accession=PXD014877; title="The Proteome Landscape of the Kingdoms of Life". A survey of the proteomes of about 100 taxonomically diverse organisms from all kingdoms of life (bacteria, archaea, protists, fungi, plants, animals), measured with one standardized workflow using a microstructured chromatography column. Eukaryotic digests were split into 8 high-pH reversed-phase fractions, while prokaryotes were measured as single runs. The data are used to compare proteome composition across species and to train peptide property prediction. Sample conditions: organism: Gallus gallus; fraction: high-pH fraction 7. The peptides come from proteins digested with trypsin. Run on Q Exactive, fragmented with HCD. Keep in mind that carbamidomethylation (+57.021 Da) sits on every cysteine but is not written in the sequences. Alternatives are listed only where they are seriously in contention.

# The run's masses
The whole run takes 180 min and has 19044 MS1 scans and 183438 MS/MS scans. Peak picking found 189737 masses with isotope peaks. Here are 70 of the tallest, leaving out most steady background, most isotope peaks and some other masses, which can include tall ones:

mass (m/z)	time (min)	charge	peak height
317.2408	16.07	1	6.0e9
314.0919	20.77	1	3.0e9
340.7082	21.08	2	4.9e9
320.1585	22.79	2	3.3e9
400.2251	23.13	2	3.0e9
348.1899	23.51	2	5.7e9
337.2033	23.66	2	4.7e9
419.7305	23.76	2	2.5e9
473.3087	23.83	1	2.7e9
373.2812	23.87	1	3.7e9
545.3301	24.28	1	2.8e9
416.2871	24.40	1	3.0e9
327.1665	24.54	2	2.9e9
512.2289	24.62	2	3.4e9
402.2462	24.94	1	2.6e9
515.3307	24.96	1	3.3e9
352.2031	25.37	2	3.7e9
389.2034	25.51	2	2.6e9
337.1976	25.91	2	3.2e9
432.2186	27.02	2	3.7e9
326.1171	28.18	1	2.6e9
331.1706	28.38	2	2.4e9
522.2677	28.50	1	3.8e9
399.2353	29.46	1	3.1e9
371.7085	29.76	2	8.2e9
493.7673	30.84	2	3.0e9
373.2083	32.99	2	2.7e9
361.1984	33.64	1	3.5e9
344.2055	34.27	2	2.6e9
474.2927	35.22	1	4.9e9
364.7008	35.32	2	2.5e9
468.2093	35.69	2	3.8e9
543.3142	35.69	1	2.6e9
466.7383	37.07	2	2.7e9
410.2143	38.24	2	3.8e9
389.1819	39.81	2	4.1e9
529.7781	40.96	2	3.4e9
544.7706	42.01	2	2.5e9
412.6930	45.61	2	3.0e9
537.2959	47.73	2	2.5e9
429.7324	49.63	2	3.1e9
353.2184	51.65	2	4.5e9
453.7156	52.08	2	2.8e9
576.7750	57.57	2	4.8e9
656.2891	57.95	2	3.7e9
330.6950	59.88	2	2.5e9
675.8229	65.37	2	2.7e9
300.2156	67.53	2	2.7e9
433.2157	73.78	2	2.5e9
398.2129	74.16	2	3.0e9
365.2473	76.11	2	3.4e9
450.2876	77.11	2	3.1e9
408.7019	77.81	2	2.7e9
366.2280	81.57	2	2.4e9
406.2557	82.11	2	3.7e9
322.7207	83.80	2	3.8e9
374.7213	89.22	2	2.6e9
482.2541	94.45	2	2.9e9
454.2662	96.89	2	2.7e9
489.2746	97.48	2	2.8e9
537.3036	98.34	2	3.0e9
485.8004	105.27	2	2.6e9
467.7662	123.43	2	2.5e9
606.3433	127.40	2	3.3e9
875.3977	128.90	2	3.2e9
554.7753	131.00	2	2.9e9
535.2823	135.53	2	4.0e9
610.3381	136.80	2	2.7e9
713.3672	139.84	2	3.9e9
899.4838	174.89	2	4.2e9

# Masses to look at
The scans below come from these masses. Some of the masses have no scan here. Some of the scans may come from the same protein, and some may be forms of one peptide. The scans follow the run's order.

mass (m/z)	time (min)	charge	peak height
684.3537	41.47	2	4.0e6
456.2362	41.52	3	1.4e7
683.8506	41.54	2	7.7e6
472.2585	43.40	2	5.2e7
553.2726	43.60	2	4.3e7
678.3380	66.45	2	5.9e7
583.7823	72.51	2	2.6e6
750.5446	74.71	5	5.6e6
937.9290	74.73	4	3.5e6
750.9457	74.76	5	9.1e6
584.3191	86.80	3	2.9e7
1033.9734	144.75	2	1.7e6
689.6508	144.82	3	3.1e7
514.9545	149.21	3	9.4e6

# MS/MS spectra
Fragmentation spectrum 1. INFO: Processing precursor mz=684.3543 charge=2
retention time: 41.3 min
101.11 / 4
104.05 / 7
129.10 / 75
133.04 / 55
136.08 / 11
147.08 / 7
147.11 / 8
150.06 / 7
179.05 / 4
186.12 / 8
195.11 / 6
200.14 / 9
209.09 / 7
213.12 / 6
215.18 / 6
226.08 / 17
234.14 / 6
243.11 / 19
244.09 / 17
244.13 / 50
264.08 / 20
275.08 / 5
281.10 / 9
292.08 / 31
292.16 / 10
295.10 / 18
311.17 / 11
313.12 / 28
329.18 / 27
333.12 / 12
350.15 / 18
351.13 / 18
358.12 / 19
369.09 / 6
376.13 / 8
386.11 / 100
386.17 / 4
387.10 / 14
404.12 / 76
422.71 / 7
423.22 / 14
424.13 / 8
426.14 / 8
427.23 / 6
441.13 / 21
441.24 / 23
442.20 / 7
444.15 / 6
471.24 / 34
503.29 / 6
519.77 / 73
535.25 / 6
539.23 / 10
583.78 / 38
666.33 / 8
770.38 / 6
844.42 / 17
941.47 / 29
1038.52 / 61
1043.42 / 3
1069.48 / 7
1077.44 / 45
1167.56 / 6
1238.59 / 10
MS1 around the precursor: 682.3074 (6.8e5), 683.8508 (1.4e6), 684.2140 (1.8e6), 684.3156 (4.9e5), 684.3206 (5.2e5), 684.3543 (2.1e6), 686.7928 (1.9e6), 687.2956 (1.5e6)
Sequence: KAEPPPEDVTAGR at M+1
Reliability: 99%
Protein: Remodeling and spacing factor 1 (RSF1, A0A8V0XDX9)
Annotation: 519.77: y10²⁺, 1038.52: y10, 471.24: y9²⁺, 941.47: y9, 329.18: b3, 844.42: y8, 311.17: b3-H2O, 292.16: PPP internal, 1238.59: y12, 200.14: b2, 422.71: y8²⁺, 1167.56: y11, 503.29: y5, 101.11: a1

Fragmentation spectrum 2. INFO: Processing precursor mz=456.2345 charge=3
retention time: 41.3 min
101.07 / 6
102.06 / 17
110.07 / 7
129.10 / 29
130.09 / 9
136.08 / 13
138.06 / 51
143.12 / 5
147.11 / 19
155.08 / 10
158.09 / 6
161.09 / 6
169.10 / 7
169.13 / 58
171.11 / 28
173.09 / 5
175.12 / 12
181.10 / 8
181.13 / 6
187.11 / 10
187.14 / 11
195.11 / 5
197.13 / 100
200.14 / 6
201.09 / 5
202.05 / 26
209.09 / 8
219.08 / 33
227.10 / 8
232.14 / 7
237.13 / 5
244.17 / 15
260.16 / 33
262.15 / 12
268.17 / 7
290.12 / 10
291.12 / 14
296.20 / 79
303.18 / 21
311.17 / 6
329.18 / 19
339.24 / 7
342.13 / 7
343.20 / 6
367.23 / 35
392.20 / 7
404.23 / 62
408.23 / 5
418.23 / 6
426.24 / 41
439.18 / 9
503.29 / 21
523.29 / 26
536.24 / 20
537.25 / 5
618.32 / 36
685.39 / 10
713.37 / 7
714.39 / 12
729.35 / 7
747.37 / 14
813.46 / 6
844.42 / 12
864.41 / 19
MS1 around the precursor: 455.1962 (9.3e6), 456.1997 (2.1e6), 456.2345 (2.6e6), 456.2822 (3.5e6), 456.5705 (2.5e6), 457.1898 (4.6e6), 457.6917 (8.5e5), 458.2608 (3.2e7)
Sequence: KAEPPPEDVTAGR
Reliability: 90%
Protein: Remodeling and spacing factor 1 (RSF1, A0A8V0XDX9)
Annotation: 404.23: y4, 426.24: b4, 618.32: y6, 523.29: b5, 503.29: y5, 303.18: y3, 536.24: PPPED internal, 864.41: b8, 329.18: b3, 102.06: immonium E, 747.37: y7, 262.15: b5²⁺, 175.12: y1, 844.42: y8, 439.18: PPED internal, 342.13: PED internal, 729.35: y7-H2O, 232.14: y2, 158.09: y1-NH3, 311.17: b3-H2O, 200.14: b2, 408.23: b4-H2O

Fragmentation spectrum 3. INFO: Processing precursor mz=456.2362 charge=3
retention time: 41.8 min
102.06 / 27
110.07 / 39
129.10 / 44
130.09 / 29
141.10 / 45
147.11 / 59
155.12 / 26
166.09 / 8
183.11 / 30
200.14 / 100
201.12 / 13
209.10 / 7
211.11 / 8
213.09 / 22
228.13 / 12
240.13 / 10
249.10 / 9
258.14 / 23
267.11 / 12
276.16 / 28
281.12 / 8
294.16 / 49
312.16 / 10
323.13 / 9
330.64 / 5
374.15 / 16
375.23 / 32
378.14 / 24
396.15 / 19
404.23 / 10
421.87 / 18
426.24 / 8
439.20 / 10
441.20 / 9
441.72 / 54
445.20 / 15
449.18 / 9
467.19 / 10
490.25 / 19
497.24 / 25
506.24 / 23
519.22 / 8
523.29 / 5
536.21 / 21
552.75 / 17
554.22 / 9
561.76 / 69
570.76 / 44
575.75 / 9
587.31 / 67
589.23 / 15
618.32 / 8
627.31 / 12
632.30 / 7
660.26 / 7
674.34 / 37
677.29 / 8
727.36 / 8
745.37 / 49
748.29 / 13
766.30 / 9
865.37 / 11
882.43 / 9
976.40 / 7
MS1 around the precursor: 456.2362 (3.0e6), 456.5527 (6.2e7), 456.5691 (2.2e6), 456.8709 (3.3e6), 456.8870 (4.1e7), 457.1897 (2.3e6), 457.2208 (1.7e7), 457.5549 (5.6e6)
The same precursor as scan 2. Recurring here: that scan's b2, b4, b5, y4 and y6.
Sequence: KAEPPPEDVTAGR
Reliability: 75%
Protein: Remodeling and spacing factor 1 (RSF1, A0A8V0XDX9), if the peptide is right
Annotation: 200.14: b2, 183.11: b2-NH3, 102.06: immonium E, 404.23: y4, 312.16: b3-NH3, 426.24: b4, 618.32: y6, 523.29: b5
Probable second peptide in the scan: NIEEHASPDVEK, 3+, precursor 456.55. Ions: 147.11: y1, 228.13: b2, 276.16: y2, 375.23: y3, 490.25: y4, 587.31: y5, 674.34: y6, 745.37: y7, 882.43: y8

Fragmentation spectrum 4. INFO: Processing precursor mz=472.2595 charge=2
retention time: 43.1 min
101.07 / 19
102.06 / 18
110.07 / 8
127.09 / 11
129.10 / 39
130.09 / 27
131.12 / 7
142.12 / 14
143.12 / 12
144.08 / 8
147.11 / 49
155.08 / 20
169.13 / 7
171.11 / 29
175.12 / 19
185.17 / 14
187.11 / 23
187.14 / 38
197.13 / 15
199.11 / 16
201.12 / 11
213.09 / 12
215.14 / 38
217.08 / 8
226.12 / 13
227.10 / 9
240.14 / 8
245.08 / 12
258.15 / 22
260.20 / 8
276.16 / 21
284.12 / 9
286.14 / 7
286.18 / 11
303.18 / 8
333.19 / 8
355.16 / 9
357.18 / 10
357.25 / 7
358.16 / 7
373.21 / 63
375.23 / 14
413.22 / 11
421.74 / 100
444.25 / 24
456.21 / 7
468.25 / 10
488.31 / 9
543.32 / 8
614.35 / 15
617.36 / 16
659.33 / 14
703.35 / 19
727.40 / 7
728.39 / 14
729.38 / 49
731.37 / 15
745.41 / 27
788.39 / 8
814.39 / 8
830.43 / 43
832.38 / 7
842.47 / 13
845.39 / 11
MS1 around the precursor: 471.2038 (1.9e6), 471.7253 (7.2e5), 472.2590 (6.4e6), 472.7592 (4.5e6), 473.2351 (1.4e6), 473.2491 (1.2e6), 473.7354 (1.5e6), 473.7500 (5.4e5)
Sequence: TPQEIVEK
Reliability: 98%
Protein: Remodeling and spacing factor 1 (RSF1, A0A8V0XDX9)
Annotation: 421.74: y7²⁺, 373.21: y6²⁺, 147.11: y1, 129.10: y1-H2O, 171.11: a2, 745.41: y6, 130.09: y1-NH3, 258.15: y2-H2O, 276.16: y2, 101.07: immonium Q, 102.06: immonium E, 617.36: y5, 199.11: b2, 728.39: y6-NH3, 375.23: y3, 842.47: y7, 413.22: y7-NH3²⁺, 468.25: PQEI internal, 355.16: PQE internal, 488.31: y4, 456.21: b4, 727.40: y6-H2O

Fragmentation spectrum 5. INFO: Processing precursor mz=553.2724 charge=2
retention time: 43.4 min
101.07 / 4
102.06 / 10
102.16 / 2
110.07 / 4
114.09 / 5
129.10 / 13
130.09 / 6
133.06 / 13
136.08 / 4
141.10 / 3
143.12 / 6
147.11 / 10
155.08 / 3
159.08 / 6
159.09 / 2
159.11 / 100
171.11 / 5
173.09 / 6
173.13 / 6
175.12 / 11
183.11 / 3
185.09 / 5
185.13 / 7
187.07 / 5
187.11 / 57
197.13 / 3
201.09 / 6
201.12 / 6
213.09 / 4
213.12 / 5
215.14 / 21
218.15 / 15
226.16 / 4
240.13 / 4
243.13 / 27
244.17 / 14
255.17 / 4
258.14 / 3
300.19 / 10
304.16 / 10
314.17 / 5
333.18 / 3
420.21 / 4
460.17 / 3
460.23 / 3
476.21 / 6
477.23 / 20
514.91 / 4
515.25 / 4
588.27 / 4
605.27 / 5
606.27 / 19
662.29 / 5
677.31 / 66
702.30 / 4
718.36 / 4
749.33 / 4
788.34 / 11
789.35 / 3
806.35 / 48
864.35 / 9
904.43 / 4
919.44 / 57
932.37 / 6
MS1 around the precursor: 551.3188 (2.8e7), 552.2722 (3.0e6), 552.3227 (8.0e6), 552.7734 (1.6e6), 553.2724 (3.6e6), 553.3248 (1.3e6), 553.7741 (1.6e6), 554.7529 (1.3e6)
Sequence: SVLEAEGSDAK
Reliability: 99%
Protein: Remodeling and spacing factor 1 (RSF1, A0A8V0XDX9)
Annotation: 159.11: a2, 677.31: y7, 187.11: b2, 919.44: y9, 806.35: y8, 243.13: LE internal, 215.14: LE-CO internal, 477.23: y5, 606.27: y6, 218.15: y2, 129.10: y1-H2O, 788.34: y8-H2O, 147.11: y1, 300.19: b3, 102.06: immonium E, 173.09: EA-CO internal, 201.12: y2-NH3, 130.09: y1-NH3, 201.09: EA internal, 159.08: EG-CO internal, 314.17: LEA internal, 187.07: EG internal, 420.21: y4, 588.27: y6-H2O, 333.18: y3, 460.23: y9²⁺

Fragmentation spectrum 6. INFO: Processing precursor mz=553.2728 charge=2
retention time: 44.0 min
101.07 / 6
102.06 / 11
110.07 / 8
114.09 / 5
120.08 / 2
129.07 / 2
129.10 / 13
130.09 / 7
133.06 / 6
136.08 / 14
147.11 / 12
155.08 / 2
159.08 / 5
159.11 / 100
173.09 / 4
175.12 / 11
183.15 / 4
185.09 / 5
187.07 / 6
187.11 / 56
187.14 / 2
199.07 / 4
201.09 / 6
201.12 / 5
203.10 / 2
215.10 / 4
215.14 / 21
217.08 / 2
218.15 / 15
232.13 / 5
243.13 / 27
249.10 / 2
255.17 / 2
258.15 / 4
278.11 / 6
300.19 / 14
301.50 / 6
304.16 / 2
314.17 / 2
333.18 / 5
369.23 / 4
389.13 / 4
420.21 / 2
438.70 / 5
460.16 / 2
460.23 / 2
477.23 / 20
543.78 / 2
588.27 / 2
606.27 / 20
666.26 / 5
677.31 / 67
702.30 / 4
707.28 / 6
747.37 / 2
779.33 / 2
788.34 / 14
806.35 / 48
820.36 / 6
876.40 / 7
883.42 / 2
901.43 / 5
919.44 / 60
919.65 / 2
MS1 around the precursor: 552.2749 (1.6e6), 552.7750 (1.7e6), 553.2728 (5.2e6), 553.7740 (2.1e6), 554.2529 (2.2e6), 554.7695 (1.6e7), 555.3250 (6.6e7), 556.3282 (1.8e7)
The same precursor as scan 5. The peaks in common include scan 5's y2, y3, y4, y5, y6, y7, y8 and y9.
Sequence: SVLEAEGSDAK
Reliability: 99%
Protein: Remodeling and spacing factor 1 (RSF1, A0A8V0XDX9)
Annotation: 159.11: a2, 677.31: y7, 919.44: y9, 187.11: b2, 806.35: y8, 243.13: LE internal, 215.14: LE-CO internal, 606.27: y6, 477.23: y5, 218.15: y2, 300.19: b3, 788.34: y8-H2O, 129.10: y1-H2O, 147.11: y1, 102.06: immonium E, 130.09: y1-NH3, 187.07: EG internal, 201.09: EA internal, 333.18: y3, 901.43: y9-H2O, 201.12: y2-NH3, 159.08: EG-CO internal, 173.09: EA-CO internal, 389.13: EGSD internal, 314.17: LEA internal, 420.21: y4, 588.27: y6-H2O

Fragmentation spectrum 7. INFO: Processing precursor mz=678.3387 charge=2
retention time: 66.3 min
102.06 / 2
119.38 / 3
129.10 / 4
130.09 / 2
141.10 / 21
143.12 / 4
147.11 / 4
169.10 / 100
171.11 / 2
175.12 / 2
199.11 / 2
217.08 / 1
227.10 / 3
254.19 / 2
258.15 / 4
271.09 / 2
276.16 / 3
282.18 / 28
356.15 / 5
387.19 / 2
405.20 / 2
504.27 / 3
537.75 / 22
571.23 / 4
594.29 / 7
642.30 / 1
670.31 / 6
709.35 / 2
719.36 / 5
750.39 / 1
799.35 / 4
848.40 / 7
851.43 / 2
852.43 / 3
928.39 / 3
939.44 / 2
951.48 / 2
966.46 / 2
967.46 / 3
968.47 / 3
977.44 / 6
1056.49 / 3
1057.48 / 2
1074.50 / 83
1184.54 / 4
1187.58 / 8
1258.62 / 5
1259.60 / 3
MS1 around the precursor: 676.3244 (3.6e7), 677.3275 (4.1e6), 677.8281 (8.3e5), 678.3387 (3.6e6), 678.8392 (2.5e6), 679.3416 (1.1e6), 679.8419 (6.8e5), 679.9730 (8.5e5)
Sequence: PALPEESQVEEK
Reliability: 99%
Protein: Remodeling and spacing factor 1 (RSF1, A0A8V0XDX9)
Annotation: 169.10: b2, 1074.50: y9, 282.18: b3, 537.75: y9²⁺, 141.10: a2, 1187.58: y10, 848.40: y7, 594.29: y10²⁺, 977.44: y8, 670.31: PEESQV internal, 719.36: y6, 1258.62: y11, 356.15: PEE internal, 129.10: y1-H2O, 258.15: y2-H2O, 147.11: y1, 571.23: PEESQ internal, 1056.49: y9-H2O, 276.16: y2, 504.27: y4, 227.10: PE internal, 1057.48: y9-NH3, 102.06: immonium E, 254.19: a3, 405.20: y3, 387.19: y3-H2O, 951.48: b9, 199.11: PE-CO internal, 130.09: y1-NH3, 217.08: ES internal

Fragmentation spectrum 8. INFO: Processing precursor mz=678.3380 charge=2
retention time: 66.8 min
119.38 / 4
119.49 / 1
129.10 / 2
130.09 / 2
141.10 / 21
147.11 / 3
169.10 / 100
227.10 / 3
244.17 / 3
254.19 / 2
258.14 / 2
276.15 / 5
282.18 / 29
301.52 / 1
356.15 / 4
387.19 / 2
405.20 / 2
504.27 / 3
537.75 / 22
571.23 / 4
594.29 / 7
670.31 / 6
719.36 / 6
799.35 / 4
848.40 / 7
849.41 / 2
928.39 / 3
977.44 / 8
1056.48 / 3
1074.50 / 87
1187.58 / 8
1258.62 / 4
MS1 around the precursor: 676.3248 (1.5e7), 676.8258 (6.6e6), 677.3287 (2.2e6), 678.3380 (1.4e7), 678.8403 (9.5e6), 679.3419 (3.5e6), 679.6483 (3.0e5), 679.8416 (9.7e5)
Same precursor as scan 7. The peaks in common include that scan's y6, y7, y8, y9, y9²⁺, y10, y10²⁺ and y11.
Sequence: PALPEESQVEEK
Reliability: 99%
Protein: Remodeling and spacing factor 1 (RSF1, A0A8V0XDX9)
Annotation: 169.10: b2, 1074.50: y9, 282.18: b3, 537.75: y9²⁺, 141.10: a2, 1187.58: y10, 977.44: y8, 594.29: y10²⁺, 848.40: y7, 670.31: PEESQV internal, 719.36: y6, 276.15: y2, 356.15: PEE internal, 571.23: PEESQ internal, 1258.62: y11, 1056.48: y9-H2O, 504.27: y4, 147.11: y1, 227.10: PE internal, 129.10: y1-H2O, 387.19: y3-H2O, 258.14: y2-H2O, 405.20: y3, 254.19: a3, 130.09: y1-NH3

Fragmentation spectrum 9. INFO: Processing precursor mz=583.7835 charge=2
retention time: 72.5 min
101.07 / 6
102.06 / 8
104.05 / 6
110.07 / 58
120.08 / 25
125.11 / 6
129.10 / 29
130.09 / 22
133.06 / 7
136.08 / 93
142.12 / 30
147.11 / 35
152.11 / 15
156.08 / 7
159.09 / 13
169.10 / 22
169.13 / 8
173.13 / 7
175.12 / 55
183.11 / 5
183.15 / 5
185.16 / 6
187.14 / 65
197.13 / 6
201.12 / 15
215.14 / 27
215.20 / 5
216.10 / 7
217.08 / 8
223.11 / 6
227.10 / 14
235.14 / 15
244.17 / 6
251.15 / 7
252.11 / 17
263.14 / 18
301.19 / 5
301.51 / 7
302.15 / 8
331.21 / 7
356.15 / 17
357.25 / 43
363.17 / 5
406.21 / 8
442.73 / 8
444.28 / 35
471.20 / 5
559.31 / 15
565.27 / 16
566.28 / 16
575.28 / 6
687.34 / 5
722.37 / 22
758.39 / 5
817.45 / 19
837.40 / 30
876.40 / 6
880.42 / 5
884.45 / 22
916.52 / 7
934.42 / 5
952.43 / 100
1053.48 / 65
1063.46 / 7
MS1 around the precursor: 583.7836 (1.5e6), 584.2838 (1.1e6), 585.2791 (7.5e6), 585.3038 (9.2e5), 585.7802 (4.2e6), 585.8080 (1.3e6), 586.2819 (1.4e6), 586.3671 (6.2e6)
Sequence: LTDDYDSPIK
Reliability: 99%
Protein: Remodeling and spacing factor 1 (RSF1, A0A8V0XDX9)
Annotation: 952.43: y8, 136.08: immonium Y, 187.14: a2, 1053.48: y9, 357.25: y3, 444.28: y4, 147.11: y1, 837.40: y7, 129.10: y1-H2O, 215.14: b2, 130.09: y1-NH3, 722.37: y6, 559.31: y5, 217.08: TD internal, 197.13: b2-H2O, 934.42: y8-H2O

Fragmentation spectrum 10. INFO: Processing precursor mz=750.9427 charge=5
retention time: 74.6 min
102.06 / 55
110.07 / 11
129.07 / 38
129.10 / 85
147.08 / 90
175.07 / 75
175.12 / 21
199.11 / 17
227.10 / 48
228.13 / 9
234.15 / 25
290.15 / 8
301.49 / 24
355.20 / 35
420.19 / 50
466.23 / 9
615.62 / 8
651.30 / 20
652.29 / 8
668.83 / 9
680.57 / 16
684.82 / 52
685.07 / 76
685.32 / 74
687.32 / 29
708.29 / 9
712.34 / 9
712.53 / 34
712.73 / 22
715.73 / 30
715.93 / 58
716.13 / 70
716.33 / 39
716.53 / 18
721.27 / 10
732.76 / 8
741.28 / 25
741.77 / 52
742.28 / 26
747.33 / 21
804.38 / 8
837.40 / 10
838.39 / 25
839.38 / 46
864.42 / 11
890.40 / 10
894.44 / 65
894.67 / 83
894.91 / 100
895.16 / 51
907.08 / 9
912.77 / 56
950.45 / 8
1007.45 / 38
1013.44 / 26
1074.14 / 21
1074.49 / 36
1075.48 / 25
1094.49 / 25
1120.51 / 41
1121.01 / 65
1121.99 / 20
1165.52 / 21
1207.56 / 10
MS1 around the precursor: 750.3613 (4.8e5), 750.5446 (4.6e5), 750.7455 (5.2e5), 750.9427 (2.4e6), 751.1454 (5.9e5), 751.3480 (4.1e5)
Sequence: SSPEKPEEEPEAAKPEPEGLEDAHASNLENSSESK at M+2
Reliability: 90%
Protein: Remodeling and spacing factor 1 (RSF1, A0A8V0XDX9)
Annotation: 147.08: a2, 129.10: y1-H2O, 175.07: b2, 716.13: y33⁵⁺ 2nd isotope, 1121.01: y21²⁺ isotope, 715.93: y33⁵⁺ isotope, 912.77: y26³⁺, 102.06: immonium E, 1120.51: y21²⁺, 716.33: y33⁵⁺ 3rd isotope, 1007.45: y9, 355.20: PEK internal, 715.73: y33⁵⁺, 687.32: y13²⁺, 1013.44: b9, 1094.49: y10, 234.15: y2, 1165.52: y11, 747.33: y21³⁺, 1074.14: y30³⁺, 651.30: y6, 110.07: immonium H, 837.40: y24³⁺

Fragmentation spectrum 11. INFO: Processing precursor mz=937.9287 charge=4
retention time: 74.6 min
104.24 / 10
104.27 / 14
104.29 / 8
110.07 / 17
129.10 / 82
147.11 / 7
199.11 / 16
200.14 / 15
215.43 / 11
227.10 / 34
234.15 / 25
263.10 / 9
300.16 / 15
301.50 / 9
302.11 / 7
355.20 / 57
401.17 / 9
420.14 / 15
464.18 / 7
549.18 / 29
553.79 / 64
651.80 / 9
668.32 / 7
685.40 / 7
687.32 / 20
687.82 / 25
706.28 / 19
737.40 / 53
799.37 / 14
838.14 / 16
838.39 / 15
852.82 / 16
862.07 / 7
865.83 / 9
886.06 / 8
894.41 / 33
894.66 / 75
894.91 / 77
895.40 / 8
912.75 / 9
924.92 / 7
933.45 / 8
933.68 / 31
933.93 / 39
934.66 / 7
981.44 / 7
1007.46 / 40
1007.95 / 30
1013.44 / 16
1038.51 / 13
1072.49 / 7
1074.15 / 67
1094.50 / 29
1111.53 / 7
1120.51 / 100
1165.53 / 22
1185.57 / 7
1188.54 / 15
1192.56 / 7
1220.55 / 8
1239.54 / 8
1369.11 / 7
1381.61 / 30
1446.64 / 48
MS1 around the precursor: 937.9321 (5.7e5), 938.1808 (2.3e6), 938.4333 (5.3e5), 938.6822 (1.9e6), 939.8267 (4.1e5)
Sequence: SSPEKPEEEPEAAKPEPEGLEDAHASNLENSSESK
Reliability: 90%
Protein: Remodeling and spacing factor 1 (RSF1, A0A8V0XDX9)
Annotation: 1120.51: y21²⁺, 129.10: y1-H2O, 1074.15: y30³⁺, 355.20: PEK internal, 1007.46: y9, 933.93: prec-NH3⁴⁺ isotope, 894.41: y17²⁺, 933.68: prec-NH3⁴⁺, 1381.61: b13, 1094.50: y10, 687.82: y13²⁺ isotope, 234.15: y2, 1165.53: y11, 687.32: y13²⁺, 110.07: immonium H, 1013.44: b9, 300.16: EGL internal, 1188.54: b22²⁺, 912.75: y26³⁺, 401.17: b4, 651.80: y12²⁺, 1239.54: b11, 147.11: y1, 862.07: b24³⁺, 981.44: b18²⁺

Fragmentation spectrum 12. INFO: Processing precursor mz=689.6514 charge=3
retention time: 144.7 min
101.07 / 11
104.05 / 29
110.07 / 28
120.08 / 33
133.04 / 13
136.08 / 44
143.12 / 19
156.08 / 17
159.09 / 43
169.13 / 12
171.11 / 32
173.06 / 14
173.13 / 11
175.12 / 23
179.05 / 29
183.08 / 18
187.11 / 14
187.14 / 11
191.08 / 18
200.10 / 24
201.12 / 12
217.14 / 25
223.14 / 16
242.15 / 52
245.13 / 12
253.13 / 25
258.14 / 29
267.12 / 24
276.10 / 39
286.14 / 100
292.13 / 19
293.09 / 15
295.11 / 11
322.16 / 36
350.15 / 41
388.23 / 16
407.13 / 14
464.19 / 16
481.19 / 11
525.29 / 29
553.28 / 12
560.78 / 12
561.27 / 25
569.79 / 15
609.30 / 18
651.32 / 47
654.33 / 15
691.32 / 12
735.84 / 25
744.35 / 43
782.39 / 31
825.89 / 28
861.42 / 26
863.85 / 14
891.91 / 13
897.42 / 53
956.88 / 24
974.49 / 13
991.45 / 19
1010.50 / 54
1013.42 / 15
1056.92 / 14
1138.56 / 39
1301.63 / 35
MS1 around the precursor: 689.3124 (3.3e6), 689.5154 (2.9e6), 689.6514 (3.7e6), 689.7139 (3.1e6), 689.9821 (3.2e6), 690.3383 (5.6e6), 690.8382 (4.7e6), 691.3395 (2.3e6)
Sequence: DGLMYWYQLDQEHNVR
Reliability: 99%
Protein: Remodeling and spacing factor 1 (RSF1, A0A8V0XDX9)
Annotation: 286.14: b3, 1010.50: y8, 897.42: y7, 242.15: QL internal, 651.32: y10²⁺, 136.08: immonium Y, 159.09: immonium W, 744.35: y11²⁺, 350.15: YW internal, 1138.56: y9, 322.16: YW-CO internal, 1301.63: y10, 171.11: GL internal, 782.39: y6, 258.14: a3, 104.05: immonium M, 525.29: y4, 825.89: y12²⁺, 110.07: immonium H, 735.84: y11-NH3²⁺, 561.27: y9-NH3²⁺, 217.14: LM-CO internal, 267.12: MY-CO internal, 175.12: y1, 292.13: YQ internal, 143.12: GL-CO internal, 388.23: y3, 569.79: y9²⁺, 654.33: y5, 173.06: b2, 245.13: LM internal, 560.78: y9-H2O²⁺, 481.19: MYW internal, 101.07: immonium Q, 295.11: MY internal

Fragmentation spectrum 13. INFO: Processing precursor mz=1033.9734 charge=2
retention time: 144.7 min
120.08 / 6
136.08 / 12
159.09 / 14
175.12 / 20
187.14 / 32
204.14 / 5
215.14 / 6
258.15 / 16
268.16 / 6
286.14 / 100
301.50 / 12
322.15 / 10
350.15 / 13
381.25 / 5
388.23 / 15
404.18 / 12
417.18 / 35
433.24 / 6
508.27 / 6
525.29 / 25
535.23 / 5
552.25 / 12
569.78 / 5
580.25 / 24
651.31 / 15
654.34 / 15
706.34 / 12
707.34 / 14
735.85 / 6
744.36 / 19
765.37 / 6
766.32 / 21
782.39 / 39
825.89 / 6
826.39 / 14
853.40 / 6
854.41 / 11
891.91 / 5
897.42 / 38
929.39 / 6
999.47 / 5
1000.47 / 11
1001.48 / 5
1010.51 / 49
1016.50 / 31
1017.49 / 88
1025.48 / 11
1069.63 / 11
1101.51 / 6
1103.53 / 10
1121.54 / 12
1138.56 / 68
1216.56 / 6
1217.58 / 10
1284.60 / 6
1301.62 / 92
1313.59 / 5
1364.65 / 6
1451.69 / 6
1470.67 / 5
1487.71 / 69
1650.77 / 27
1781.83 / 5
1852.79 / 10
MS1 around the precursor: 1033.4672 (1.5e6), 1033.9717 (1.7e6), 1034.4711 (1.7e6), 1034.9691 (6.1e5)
Same neutral mass as scan 12, in a different charge state and at about the same time. Recurring here: that scan's y7, y8, y9, y9²⁺, y10, y10²⁺, y11²⁺ and y12²⁺.
Sequence: DGLMYWYQLDQEHNVR
Reliability: 99%
Protein: Remodeling and spacing factor 1 (RSF1, A0A8V0XDX9)
Annotation: 286.14: b3, 1301.62: y10, 1487.71: y11, 1138.56: y9, 1010.51: y8, 782.39: y6, 897.42: y7, 417.18: b4, 1650.77: y12, 525.29: y4, 580.25: b5, 766.32: b6, 175.12: y1, 744.36: y11²⁺, 258.15: a3, 654.34: y5, 388.23: y3, 651.31: y10²⁺, 159.09: immonium W, 350.15: YW internal, 1121.54: y9-NH3, 136.08: immonium Y, 552.25: a5, 1025.48: prec-NH3²⁺, 322.15: YW-CO internal, 929.39: b7, 1284.60: y10-NH3, 825.89: y12²⁺, 735.85: y11-NH3²⁺, 765.37: y6-NH3, 508.27: y4-NH3, 569.78: y9²⁺, 1470.67: y11-NH3, 1781.83: y13

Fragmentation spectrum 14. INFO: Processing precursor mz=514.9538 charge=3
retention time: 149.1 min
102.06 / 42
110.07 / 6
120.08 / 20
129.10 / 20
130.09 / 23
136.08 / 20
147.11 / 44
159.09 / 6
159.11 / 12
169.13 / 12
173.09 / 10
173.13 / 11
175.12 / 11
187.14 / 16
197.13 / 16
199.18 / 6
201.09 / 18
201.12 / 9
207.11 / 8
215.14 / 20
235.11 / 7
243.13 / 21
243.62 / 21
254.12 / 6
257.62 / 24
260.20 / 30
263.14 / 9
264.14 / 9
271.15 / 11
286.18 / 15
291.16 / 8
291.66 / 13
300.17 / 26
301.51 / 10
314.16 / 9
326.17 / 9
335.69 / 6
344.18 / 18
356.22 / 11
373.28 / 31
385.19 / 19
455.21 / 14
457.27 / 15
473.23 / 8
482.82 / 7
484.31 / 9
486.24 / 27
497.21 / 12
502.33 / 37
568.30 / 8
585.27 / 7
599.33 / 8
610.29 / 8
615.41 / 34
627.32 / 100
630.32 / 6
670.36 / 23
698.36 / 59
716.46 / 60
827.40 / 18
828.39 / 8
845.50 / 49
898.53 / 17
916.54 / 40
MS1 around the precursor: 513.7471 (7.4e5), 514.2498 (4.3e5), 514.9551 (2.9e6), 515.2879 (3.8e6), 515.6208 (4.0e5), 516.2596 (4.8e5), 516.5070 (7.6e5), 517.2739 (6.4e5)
Sequence: NRNELAETLELLK
Reliability: 99%
Protein: Remodeling and spacing factor 1 (RSF1, A0A8V0XDX9)
Annotation: 627.32: b5, 716.46: y6, 698.36: b6, 845.50: y7, 147.11: y1, 102.06: immonium E, 916.54: y8, 502.33: y4, 615.41: y5, 373.28: y3, 260.20: y2, 257.62: b4²⁺, 670.36: a6, 130.09: y1-NH3, 243.13: EL internal, 129.10: y1-H2O, 215.14: TL internal, 385.19: b3, 201.09: AE internal, 827.40: b7, 344.18: ETL internal, 898.53: y8-H2O, 197.13: TL-H2O internal, 187.14: y3²⁺, 457.27: TLEL internal, 497.21: b4-NH3, 356.22: LEL internal, 271.15: b2, 173.09: AE-CO internal, 314.16: b5²⁺, 326.17: ETL-H2O internal, 484.31: y4-H2O, 473.23: ETLE internal, 599.33: a5, 610.29: b5-NH3, 254.12: b2-NH3

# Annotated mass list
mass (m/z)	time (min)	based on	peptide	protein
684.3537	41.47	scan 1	KAEPPPEDVTAGR at M+1	RSF1
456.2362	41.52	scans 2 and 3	KAEPPPEDVTAGR	RSF1
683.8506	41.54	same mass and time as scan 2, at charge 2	KAEPPPEDVTAGR	RSF1
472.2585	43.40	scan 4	TPQEIVEK	RSF1
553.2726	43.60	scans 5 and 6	SVLEAEGSDAK	RSF1
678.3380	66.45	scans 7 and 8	PALPEESQVEEK	RSF1
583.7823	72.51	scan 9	LTDDYDSPIK	RSF1
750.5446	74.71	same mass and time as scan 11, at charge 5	SSPEKPEEEPEAAKPEPEGLEDAHASNLENSSESK	RSF1
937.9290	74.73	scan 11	SSPEKPEEEPEAAKPEPEGLEDAHASNLENSSESK	RSF1
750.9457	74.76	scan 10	SSPEKPEEEPEAAKPEPEGLEDAHASNLENSSESK at M+2	RSF1
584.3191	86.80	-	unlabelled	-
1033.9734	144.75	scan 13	DGLMYWYQLDQEHNVR	RSF1
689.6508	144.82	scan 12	DGLMYWYQLDQEHNVR	RSF1
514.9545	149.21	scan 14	NRNELAETLELLK	RSF1

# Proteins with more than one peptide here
- Scans 1, 2, 4, 5, 6, 7, 8, 9, 10, 11, 12, 13 and 14: 8 peptides of Remodeling and spacing factor 1 (RSF1, A0A8V0XDX9). These scans cover residues 162-177, 197-209, 369-376, 401-410, 647-704 and 753-765 of its 1424 residues. Scan 3 may belong here too.